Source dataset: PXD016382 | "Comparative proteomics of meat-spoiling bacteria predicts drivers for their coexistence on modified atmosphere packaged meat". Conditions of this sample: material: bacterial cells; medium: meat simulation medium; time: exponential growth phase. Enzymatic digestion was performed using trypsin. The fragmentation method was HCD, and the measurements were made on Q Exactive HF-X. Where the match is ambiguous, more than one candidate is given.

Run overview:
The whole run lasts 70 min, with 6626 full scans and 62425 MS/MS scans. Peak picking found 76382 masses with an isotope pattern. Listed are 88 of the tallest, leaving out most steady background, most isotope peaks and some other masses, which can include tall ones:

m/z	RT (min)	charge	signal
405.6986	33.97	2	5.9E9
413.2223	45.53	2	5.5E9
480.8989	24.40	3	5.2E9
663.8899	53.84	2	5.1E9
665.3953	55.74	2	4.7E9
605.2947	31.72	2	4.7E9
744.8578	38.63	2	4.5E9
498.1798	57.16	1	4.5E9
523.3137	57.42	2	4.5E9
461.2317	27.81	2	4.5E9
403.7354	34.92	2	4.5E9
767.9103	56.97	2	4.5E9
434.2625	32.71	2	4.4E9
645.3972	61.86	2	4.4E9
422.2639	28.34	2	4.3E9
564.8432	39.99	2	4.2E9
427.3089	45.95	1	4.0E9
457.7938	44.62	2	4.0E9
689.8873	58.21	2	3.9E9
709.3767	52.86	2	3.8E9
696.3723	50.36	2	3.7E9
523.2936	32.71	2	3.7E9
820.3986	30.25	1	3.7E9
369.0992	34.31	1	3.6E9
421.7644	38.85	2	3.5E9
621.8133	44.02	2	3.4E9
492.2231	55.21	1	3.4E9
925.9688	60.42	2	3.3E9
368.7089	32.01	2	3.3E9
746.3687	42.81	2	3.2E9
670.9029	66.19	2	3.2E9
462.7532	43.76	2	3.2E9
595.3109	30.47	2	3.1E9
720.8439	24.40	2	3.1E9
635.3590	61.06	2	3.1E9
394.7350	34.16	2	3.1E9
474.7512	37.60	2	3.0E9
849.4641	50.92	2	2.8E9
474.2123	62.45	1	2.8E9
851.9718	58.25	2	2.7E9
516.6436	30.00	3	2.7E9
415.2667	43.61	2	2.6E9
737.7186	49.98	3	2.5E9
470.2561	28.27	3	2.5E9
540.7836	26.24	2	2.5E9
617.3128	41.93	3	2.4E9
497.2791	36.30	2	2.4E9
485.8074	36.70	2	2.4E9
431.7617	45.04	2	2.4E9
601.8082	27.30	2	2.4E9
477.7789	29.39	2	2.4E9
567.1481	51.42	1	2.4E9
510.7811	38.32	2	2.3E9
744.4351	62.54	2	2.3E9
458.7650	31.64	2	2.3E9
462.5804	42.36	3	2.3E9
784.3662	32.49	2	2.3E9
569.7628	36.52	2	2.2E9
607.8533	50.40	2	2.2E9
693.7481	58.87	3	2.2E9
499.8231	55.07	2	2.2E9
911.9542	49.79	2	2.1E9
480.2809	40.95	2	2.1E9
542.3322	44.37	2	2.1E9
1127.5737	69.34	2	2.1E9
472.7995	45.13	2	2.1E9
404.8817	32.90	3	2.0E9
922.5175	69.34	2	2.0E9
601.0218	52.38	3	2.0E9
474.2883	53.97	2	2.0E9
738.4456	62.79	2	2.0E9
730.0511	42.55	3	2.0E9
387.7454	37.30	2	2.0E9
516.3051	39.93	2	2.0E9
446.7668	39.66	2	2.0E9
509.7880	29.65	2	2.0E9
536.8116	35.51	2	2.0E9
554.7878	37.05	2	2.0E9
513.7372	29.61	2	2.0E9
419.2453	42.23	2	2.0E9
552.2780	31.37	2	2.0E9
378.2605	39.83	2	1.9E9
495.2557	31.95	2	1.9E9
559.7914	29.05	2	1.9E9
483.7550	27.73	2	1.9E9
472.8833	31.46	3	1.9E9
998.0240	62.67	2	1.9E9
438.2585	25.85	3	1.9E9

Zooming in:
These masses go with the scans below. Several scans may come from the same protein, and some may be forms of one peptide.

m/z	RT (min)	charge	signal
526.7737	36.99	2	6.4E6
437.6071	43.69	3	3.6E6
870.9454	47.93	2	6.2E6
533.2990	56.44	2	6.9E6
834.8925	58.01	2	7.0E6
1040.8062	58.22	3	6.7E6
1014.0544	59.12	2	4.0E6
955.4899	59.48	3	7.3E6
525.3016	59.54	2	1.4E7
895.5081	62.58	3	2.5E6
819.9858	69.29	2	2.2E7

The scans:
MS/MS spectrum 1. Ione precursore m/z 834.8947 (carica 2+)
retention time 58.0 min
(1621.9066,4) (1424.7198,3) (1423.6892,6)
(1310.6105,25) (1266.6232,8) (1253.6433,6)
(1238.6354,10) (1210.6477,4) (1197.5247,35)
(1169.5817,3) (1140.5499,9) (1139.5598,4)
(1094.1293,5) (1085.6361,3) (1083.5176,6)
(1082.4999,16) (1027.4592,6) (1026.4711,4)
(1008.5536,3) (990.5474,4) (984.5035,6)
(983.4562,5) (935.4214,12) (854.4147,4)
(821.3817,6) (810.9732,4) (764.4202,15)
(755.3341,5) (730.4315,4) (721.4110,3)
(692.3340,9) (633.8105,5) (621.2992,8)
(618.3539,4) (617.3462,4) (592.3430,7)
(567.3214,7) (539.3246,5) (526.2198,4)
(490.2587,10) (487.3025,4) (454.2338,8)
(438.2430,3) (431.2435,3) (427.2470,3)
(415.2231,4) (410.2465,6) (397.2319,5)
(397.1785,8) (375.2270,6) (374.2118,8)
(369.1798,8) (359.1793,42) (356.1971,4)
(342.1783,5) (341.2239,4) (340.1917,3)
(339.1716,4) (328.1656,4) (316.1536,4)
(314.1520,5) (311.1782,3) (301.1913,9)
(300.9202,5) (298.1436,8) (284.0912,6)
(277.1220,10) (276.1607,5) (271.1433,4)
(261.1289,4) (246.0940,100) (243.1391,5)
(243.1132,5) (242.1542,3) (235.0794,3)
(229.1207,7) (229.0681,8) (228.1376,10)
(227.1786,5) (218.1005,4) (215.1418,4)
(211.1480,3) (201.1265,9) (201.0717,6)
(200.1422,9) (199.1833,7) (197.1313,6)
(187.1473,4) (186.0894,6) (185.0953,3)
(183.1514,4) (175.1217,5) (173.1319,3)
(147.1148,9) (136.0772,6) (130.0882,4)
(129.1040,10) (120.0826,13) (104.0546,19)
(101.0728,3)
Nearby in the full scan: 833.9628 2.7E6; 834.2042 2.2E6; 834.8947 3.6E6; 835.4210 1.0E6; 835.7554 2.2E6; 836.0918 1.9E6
Peptide: MNILDFNEAMDVEK
Match probability: 0.99
Ions assigned: y1 147.1148, y2 276.1607, y3 375.2270, y4 490.2587, y5 621.2992, y6 692.3340, y7 821.3817, y8 935.4214, y9 1082.4999, y10 1197.5247, y11 1310.6105, y12 1423.6892, b2 246.0940, b3 359.1793, y1-H2O 129.1040, y1-NH3 130.0882, b2-NH3 229.0681, a2 218.1005, internal-IL-CO 199.1833, internal-NI-CO 200.1422, internal-LD-CO 201.1265, internal-IL 227.1786, internal-NI 228.1376, internal-LD 229.1207, internal-NIL 341.2239, Imm-M 104.0546, Imm-F 120.0826

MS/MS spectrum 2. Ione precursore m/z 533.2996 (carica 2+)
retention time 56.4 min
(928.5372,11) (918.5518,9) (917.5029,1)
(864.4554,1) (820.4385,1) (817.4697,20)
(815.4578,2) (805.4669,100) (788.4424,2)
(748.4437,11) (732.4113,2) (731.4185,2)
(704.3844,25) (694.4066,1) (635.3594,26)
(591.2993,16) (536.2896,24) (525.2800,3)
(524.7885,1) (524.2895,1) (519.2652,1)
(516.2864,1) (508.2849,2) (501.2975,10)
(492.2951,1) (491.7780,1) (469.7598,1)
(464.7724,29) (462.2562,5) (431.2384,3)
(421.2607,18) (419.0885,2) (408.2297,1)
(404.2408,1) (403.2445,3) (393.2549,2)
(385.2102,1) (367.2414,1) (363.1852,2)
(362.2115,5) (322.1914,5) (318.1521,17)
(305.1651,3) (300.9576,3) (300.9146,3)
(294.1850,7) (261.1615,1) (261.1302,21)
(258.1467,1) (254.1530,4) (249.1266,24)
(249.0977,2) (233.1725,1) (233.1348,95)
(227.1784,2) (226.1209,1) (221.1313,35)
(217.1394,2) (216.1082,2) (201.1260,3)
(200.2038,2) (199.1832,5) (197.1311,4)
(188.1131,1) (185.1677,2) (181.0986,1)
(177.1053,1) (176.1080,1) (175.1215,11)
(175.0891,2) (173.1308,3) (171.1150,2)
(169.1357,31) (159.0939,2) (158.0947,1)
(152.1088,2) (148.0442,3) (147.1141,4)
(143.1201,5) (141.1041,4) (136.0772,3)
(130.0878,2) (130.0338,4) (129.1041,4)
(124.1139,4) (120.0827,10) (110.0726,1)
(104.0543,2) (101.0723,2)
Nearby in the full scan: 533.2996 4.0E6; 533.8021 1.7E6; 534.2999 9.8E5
Peptide: M(+15.99)IGLVDVFR
Match probability: 0.99
Ions assigned: y1 175.1215, y2 322.1914, y3 421.2607, y4 536.2896, y5 635.3594, y6 748.4437, y7 805.4669, y8 918.5518, b2 261.1302, b3 318.1521, b4 431.2384, y1-NH3 158.0947, y2-NH3 305.1651, y4-NH3 519.2652, y6-NH3 731.4185, y7-NH3 788.4424, b2-CH4SO 197.1311, b3-CH4SO 254.1530, b4-CH4SO 367.2414, a2 233.1348, a4 403.2445, parent-CH4SO(2+) 501.2975, parent-H2O(2+) 524.2895, parent-NH3(2+) 524.7885, internal-IG-CO 143.1201, internal-IG 171.1150, internal-GLVD 385.2102, Imm-M 104.0543, Imm-F 120.0827

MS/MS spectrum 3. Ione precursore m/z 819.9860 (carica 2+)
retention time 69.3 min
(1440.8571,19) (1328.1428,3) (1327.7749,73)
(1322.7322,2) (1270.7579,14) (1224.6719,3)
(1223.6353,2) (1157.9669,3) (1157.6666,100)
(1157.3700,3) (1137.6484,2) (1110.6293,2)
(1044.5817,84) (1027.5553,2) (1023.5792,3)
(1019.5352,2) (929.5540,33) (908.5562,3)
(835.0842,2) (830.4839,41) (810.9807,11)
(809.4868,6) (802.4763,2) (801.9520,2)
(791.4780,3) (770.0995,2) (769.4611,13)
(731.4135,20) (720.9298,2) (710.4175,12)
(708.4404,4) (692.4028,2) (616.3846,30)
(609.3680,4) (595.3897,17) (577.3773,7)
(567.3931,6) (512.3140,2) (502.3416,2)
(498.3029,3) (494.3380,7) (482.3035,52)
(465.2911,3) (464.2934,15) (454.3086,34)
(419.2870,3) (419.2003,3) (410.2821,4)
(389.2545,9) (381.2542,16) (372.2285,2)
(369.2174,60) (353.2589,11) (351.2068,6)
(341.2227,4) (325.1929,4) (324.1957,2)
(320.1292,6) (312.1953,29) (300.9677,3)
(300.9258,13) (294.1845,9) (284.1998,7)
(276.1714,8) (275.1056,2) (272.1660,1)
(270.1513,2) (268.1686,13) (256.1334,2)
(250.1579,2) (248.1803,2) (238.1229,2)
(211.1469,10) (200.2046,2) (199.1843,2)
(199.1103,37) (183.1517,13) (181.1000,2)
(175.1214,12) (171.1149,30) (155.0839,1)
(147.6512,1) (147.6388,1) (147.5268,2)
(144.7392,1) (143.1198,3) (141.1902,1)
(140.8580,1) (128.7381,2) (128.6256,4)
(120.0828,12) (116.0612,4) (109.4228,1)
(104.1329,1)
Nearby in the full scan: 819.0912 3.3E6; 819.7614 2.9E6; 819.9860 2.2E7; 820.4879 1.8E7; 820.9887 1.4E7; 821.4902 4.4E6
Peptide: TPIGIIDVVDNIITR
Match probability: 0.99
Ions assigned: y1 175.1214, y2 276.1714, y3 389.2545, y4 502.3416, y5 616.3846, y6 731.4135, y7 830.4839, y8 929.5540, y9 1044.5817, y10 1157.6666, y11 1270.7579, y12 1327.7749, y13 1440.8571, y13(2+) 720.9298, y14(2+) 769.4611, b2 199.1103, b3 312.1953, b4 369.2174, b5 482.3035, b6 595.3897, b7 710.4175, b8 809.4868, b9 908.5562, b10 1023.5792, y3-NH3 372.2285, y9-NH3 1027.5553, b2-H2O 181.1000, b3-H2O 294.1845, b4-H2O 351.2068, b5-H2O 464.2934, b6-H2O 577.3773, b7-H2O 692.4028, b8-H2O 791.4780, a2 171.1149, a3 284.1998, a4 341.2227, a5 454.3086, a6 567.3931, parent-H2O(2+) 810.9807, internal-PI-CO 183.1517, internal-PI 211.1469, internal-PIG 268.1686, internal-PIGI 381.2542, internal-PIGII 494.3380, internal-PIGIID 609.3680

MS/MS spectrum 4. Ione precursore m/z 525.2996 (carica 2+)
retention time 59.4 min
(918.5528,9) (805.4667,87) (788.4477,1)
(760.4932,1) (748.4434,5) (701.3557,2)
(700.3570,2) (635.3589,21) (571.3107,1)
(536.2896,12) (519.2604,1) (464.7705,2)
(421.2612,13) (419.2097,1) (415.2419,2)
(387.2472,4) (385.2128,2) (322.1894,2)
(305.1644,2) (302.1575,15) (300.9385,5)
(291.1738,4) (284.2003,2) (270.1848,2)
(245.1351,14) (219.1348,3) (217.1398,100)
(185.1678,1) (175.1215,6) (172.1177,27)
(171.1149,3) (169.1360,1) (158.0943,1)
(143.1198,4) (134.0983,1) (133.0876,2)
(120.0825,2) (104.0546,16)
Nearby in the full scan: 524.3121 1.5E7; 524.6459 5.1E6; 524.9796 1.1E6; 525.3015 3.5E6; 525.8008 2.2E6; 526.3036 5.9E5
Against scan 2, this peptide measures about 16.00 Da lighter. Recurring here: scan 2's y1, y2, y3, y4, y5, y6, y7 and y8. Moved by the same mass: scan 2's b2 to 245.1351, b3 to 302.1575, b4 to 415.2419.
Peptide: MIGLVDVFR
Match probability: 0.99
Ions assigned: y1 175.1215, y2 322.1894, y3 421.2612, y4 536.2896, y5 635.3589, y6 748.4434, y7 805.4667, y8 918.5528, b2 245.1351, b3 302.1575, b4 415.2419, y1-NH3 158.0943, y2-NH3 305.1644, y4-NH3 519.2604, y7-NH3 788.4477, a2 217.1398, a4 387.2472, internal-IG-CO 143.1198, internal-IG 171.1149, internal-GLV 270.1848, internal-IGL 284.2003, internal-GLVD 385.2128, Imm-M 104.0546, Imm-F 120.0825

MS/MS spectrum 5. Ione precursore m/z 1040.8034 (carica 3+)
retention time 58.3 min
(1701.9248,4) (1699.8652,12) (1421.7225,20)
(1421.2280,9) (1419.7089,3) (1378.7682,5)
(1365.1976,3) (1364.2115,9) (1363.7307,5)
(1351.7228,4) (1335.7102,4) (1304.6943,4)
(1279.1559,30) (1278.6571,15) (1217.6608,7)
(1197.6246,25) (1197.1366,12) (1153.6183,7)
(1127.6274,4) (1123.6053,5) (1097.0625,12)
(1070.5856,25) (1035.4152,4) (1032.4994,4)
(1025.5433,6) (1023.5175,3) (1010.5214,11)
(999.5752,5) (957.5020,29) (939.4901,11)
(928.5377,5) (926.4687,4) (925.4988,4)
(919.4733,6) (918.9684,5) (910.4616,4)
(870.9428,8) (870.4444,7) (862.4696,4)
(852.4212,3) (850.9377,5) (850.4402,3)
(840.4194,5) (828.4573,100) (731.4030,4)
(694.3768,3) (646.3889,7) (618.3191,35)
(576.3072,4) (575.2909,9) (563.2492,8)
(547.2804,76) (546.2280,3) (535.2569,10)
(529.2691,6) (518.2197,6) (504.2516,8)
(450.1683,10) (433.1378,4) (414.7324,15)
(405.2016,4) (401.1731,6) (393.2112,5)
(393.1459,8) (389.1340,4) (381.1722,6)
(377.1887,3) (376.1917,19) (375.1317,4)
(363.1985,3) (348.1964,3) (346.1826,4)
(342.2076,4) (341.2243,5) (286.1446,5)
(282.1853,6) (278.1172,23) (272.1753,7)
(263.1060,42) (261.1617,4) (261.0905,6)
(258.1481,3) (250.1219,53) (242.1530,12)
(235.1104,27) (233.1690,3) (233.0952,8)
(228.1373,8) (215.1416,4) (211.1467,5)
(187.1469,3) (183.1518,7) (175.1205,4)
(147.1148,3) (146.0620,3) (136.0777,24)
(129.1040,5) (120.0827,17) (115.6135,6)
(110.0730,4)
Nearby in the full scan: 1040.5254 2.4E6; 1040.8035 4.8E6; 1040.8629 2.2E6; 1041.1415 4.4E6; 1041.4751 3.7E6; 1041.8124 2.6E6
Peptide: unassigned

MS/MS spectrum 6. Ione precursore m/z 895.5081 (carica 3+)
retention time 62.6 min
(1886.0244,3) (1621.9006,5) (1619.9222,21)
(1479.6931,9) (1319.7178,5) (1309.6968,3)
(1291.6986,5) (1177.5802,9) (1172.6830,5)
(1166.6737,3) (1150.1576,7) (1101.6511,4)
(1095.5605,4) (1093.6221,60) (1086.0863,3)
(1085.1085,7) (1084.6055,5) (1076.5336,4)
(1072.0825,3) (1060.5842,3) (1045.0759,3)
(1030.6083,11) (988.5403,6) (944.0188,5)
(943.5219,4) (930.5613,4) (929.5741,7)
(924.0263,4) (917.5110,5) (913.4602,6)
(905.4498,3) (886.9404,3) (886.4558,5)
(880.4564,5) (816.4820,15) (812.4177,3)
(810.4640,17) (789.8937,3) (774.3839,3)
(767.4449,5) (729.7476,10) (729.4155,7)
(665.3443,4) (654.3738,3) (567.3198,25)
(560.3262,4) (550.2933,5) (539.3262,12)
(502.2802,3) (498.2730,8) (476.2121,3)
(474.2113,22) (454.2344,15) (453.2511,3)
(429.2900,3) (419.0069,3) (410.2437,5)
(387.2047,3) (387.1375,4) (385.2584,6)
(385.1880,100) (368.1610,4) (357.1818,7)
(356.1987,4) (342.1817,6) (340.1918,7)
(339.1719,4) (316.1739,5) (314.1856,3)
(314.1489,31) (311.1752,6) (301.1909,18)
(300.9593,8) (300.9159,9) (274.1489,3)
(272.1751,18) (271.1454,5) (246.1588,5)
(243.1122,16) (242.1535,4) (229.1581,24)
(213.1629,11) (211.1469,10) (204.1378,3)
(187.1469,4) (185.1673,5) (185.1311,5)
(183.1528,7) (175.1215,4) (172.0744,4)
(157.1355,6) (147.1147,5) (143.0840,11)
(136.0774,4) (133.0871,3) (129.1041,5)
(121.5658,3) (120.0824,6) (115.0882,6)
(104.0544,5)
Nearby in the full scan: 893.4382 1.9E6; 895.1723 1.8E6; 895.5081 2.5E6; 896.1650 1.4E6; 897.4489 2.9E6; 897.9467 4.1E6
Peptide: unidentified

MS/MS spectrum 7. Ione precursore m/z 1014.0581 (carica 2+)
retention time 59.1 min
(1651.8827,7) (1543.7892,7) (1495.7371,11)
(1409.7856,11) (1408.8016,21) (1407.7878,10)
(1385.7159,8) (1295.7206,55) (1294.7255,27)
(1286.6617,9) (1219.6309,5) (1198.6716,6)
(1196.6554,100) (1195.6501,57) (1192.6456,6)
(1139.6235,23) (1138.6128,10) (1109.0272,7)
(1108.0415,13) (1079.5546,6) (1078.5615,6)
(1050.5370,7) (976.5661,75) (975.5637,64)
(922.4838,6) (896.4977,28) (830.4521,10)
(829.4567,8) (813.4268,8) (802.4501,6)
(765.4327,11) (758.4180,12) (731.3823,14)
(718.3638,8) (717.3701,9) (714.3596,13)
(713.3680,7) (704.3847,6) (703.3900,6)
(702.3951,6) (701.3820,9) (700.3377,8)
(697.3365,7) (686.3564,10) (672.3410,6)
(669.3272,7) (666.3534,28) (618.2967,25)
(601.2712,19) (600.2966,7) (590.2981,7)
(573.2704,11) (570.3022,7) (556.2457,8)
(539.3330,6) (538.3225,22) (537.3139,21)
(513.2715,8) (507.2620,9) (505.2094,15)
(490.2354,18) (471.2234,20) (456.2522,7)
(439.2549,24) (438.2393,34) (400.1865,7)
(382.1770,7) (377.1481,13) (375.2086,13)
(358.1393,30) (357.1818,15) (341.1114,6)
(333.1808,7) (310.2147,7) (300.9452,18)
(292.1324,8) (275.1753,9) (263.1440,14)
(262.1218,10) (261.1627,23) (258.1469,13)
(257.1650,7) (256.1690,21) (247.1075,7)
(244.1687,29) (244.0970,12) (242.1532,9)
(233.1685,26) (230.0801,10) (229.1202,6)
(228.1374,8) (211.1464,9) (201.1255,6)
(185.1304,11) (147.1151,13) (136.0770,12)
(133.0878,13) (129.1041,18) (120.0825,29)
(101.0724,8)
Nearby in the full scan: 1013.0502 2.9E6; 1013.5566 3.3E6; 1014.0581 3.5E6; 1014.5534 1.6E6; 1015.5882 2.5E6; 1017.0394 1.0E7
Peptide: IFNDQLVGYPLVEVYQK at M+2
Match probability: 0.99
Ions assigned: y1 147.1151, y2 275.1753, y3 438.2393, y4 537.3139, y5 666.3534, y6 765.4327, y8 975.5637, y10 1195.6501, y11 1294.7255, b2 261.1627, b3 375.2086, b4 490.2354, b5 618.2967, b6 731.3823, b7 830.4521, b9 1050.5370, y1-H2O 129.1041, y2-H2O 257.1650, y2-NH3 258.1469, b5-NH3 601.2712, b6-H2O 713.3680, b6-NH3 714.3596, b7-NH3 813.4268, a2 233.1685, a5 590.2981, a6 703.3900, a7 802.4501, internal-PLV 310.2147, internal-DQL 357.1818, internal-NDQ 358.1393, internal-FND 377.1481, internal-DQLV 456.2522, internal-NDQL 471.2234, internal-FNDQ 505.2094, Imm-Q 101.0724, Imm-F 120.0825, Imm-Y 136.0770, y4 iso1 538.3225, y8 iso1 976.5661, y10 iso1 1196.6554, y11 iso1 1295.7206

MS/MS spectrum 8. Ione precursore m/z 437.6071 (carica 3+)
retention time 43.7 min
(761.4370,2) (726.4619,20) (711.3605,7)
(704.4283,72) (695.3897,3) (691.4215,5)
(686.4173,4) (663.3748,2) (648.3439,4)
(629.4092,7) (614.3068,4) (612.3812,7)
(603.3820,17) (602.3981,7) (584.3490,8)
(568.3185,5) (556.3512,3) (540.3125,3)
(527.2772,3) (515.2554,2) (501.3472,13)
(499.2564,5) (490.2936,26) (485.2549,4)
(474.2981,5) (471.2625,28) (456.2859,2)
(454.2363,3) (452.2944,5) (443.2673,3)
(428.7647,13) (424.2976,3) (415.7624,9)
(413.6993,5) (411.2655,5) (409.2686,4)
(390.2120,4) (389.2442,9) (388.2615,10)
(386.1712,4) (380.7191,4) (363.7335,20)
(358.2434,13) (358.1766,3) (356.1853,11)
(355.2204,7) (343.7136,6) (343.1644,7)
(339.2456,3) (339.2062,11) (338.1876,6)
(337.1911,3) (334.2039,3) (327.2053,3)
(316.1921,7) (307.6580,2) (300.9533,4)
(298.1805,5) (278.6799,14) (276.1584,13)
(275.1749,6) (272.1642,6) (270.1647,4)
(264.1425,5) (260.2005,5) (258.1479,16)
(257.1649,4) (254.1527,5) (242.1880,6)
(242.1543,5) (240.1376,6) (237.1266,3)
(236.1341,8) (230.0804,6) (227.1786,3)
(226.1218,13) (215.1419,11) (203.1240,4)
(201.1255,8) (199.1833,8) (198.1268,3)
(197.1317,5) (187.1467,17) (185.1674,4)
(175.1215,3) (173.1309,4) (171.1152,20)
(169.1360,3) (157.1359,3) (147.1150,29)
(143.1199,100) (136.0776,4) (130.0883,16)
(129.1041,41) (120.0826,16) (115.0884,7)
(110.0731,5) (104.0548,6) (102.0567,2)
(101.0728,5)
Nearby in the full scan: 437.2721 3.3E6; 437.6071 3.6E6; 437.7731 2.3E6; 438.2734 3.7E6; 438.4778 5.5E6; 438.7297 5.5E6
Peptide: LKNDIPQLLQK at M+1
Match probability: 0.99
Ions assigned: y1 147.1150, y2 275.1749, y3 388.2615, y4 501.3472, y5 629.4092, y6 726.4619, y6(2+) 363.7335, b2 242.1880, b4 471.2625, b4(2+) 236.1341, b5 584.3490, y1-H2O 129.1041, y1-NH3 130.0883, y2-H2O 257.1649, y2-NH3 258.1479, y5-NH3 612.3812, y6-NH3(2+) 355.2204, b3-NH3 339.2062, b4-NH3 454.2363, a4 443.2673, a5 556.3512, internal-NDI 343.1644, internal-KND 358.1766, internal-IPQL 452.2944, Imm-Q 101.0728

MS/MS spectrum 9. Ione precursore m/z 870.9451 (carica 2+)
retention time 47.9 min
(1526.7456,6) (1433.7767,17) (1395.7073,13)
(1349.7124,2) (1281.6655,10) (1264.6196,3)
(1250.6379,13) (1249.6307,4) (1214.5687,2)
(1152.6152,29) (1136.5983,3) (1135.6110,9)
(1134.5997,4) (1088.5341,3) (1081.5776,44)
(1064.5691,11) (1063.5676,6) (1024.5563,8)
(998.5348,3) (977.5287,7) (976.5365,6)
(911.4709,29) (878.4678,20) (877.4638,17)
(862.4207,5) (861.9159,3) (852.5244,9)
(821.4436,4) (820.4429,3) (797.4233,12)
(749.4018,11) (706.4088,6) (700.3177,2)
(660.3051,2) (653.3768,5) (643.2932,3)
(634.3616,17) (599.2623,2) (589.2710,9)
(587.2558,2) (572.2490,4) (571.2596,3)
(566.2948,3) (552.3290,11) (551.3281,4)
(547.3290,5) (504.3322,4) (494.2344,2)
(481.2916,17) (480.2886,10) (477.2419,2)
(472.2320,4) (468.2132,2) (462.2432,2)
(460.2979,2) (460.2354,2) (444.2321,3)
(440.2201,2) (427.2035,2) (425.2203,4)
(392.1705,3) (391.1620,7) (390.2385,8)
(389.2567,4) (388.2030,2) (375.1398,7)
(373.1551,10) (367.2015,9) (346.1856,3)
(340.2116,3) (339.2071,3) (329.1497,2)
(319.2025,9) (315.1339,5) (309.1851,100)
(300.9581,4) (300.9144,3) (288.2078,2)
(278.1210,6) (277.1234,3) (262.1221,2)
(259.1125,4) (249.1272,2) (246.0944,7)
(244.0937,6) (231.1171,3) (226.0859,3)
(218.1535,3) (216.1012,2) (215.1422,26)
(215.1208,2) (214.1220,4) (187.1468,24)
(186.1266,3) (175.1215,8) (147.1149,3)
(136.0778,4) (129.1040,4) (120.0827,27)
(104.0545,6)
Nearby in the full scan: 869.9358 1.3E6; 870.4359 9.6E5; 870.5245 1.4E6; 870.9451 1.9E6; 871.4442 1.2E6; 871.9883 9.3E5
Peptide: TLMNEAGLNYSSATIR
Match probability: 0.99
Ions assigned: y1 175.1215, y2 288.2078, y3 389.2567, y4 460.2979, y5 547.3290, y6 634.3616, y7 797.4233, y8 911.4709, y9 1024.5563, y10 1081.5776, y11 1152.6152, y12 1281.6655, y13 1395.7073, y14 1526.7456, b2 215.1422, b3 346.1856, b4 460.2354, b5 589.2710, b6 660.3051, y10-H2O 1063.5676, y11-H2O 1134.5997, y12-NH3 1264.6196, b5-H2O 571.2596, b5-NH3 572.2490, b6-NH3 643.2932, a2 187.1468, internal-NEA 315.1339, internal-MNE 375.1398, Imm-M 104.0545, Imm-Y 136.0778
Probably mixed in: EFNVDASVGAPQVSYR [z=2] - b2 277.1234, y3 425.2203, y6 749.4018, y7 820.4429, y8 877.4638, y9 976.5365, y12 1249.6307

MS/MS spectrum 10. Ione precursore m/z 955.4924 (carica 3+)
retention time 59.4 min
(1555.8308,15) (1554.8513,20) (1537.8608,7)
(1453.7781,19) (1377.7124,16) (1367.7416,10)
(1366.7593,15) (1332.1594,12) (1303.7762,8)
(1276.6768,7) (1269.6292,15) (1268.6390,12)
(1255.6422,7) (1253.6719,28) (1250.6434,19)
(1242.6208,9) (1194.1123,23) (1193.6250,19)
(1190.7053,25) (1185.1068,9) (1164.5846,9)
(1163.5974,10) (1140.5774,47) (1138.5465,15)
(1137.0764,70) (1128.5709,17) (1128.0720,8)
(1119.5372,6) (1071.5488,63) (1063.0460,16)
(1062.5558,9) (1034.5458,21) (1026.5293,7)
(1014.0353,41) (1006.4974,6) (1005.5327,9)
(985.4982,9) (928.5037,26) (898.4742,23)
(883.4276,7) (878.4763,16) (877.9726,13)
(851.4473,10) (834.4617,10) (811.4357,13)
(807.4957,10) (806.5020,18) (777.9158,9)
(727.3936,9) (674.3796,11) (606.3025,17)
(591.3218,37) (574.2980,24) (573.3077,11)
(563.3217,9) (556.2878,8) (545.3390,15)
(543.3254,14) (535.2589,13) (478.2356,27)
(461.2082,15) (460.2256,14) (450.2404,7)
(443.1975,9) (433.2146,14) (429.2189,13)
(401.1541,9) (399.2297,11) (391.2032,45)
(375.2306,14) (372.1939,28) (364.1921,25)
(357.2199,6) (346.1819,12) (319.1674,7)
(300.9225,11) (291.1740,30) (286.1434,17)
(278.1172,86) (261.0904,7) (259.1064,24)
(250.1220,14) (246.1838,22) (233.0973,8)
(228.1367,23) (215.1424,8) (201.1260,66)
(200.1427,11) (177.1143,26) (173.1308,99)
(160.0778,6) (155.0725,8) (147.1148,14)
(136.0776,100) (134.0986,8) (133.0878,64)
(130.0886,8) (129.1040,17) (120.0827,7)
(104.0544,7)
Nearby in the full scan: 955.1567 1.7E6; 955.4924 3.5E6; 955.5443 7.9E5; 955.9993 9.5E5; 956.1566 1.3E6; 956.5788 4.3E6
Peptide: SIYNLMDGNTSLTSLINQSHEGIEVK at M+1
Match probability: 0.99
Ions assigned: y1 147.1148, y2 246.1838, y3 375.2306, y5 545.3390, y6 674.3796, y7 811.4357, y8 898.4742, y9 1026.5293, y10 1140.5774, y11 1253.6719, y12 1366.7593, y13 1453.7781, y13(2+) 727.3936, y14 1554.8513, y14(2+) 777.9158, y15(2+) 834.4617, y16(2+) 877.9726, y17(2+) 928.5037, y19(2+) 1014.0353, y20(2+) 1071.5488, y21(2+) 1137.0764, y22(2+) 1193.6250, y23(2+) 1250.6434, y24(2+) 1332.1594, b2 201.1260, b3 364.1921, b4 478.2356, b5 591.3218, y1-H2O 129.1040, y1-NH3 130.0886, y3-H2O 357.2199, y19-NH3(2+) 1005.5327, y20-H2O(2+) 1062.5558, y20-NH3(2+) 1063.0460, y21-H2O(2+) 1128.0720, y21-NH3(2+) 1128.5709, y22-NH3(2+) 1185.1068, b3-H2O 346.1819, b4-H2O 460.2256, b4-NH3 461.2082, b5-H2O 573.3077, b5-NH3 574.2980, a2 173.1308, a4 450.2404, a5 563.3217, internal-NL-CO 200.1427, internal-LT 215.1424, internal-NL 228.1367, internal-YN-CO 250.1220, internal-YN 278.1172, internal-IYN 391.2032, internal-GIEV 399.2297, Imm-M 104.0544, Imm-Y 136.0776, y16(2+) iso1 878.4763

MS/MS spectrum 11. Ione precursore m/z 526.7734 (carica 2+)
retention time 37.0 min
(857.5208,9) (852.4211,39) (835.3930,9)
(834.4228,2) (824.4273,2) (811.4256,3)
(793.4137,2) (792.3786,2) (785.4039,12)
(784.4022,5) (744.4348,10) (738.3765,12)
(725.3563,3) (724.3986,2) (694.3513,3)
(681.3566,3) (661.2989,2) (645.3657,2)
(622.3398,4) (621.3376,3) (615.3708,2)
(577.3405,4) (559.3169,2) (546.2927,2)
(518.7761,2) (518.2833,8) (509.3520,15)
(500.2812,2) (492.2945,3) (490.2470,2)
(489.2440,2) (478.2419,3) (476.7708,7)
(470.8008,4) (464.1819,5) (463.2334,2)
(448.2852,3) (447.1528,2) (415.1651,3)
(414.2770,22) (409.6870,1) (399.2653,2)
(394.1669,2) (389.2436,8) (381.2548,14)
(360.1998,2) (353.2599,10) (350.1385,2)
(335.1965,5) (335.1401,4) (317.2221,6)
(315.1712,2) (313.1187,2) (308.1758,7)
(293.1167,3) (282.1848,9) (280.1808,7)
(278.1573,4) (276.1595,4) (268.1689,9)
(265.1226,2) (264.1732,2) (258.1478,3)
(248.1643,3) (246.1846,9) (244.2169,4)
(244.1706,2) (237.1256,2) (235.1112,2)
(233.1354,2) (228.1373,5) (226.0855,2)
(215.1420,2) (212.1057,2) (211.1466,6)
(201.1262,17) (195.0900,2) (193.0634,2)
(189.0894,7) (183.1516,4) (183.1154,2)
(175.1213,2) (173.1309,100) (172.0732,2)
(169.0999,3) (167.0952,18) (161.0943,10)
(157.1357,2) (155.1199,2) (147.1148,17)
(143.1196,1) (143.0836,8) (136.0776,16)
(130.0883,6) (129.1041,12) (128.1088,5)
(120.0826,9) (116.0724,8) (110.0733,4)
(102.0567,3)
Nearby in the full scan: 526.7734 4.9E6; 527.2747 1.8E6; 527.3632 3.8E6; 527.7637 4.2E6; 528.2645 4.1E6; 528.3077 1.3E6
Peptide: SINGYELEK
Match probability: 0.99
Ions assigned: y1 147.1148, y2 276.1595, y3 389.2436, y5 681.3566, y6 738.3765, y7 852.4211, b2 201.1262, b3 315.1712, y1-H2O 129.1041, y1-NH3 130.0883, y2-H2O 258.1478, y4-H2O 500.2812, y7-NH3 835.3930, b2-H2O 183.1154, a2 173.1309, internal-NGY 335.1401, internal-GYE 350.1385, internal-NGYE 464.1819, Imm-E 102.0567, Imm-Y 136.0776

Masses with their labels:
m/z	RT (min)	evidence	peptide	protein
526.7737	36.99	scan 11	SINGYELEK	hrcA
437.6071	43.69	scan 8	LKNDIPQLLQK at M+1	hrcA
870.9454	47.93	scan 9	TLMNEAGLNYSSATIR	hrcA
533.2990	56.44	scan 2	M(+15.99)IGLVDVFR	hrcA
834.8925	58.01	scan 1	MNILDFNEAMDVEK	hrcA
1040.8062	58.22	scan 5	unknown	-
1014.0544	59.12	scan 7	IFNDQLVGYPLVEVYQK at M+2	hrcA
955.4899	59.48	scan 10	SIYNLMDGNTSLTSLINQSHEGIEVK at M+1	hrcA
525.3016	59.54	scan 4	MIGLVDVFR	hrcA
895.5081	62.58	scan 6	unknown	-
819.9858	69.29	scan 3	TPIGIIDVVDNIITR	hrcA

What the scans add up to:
- Scans 1, 2, 3, 4, 7, 8, 9, 10 and 11: 8 peptides of Heat-inducible transcription repressor HrcA (hrcA, A0AAW9K404). These scans cover residues 28-43, 168-176, 180-207, 211-225, 237-250, 253-278 and 321-329 of its 345 residues.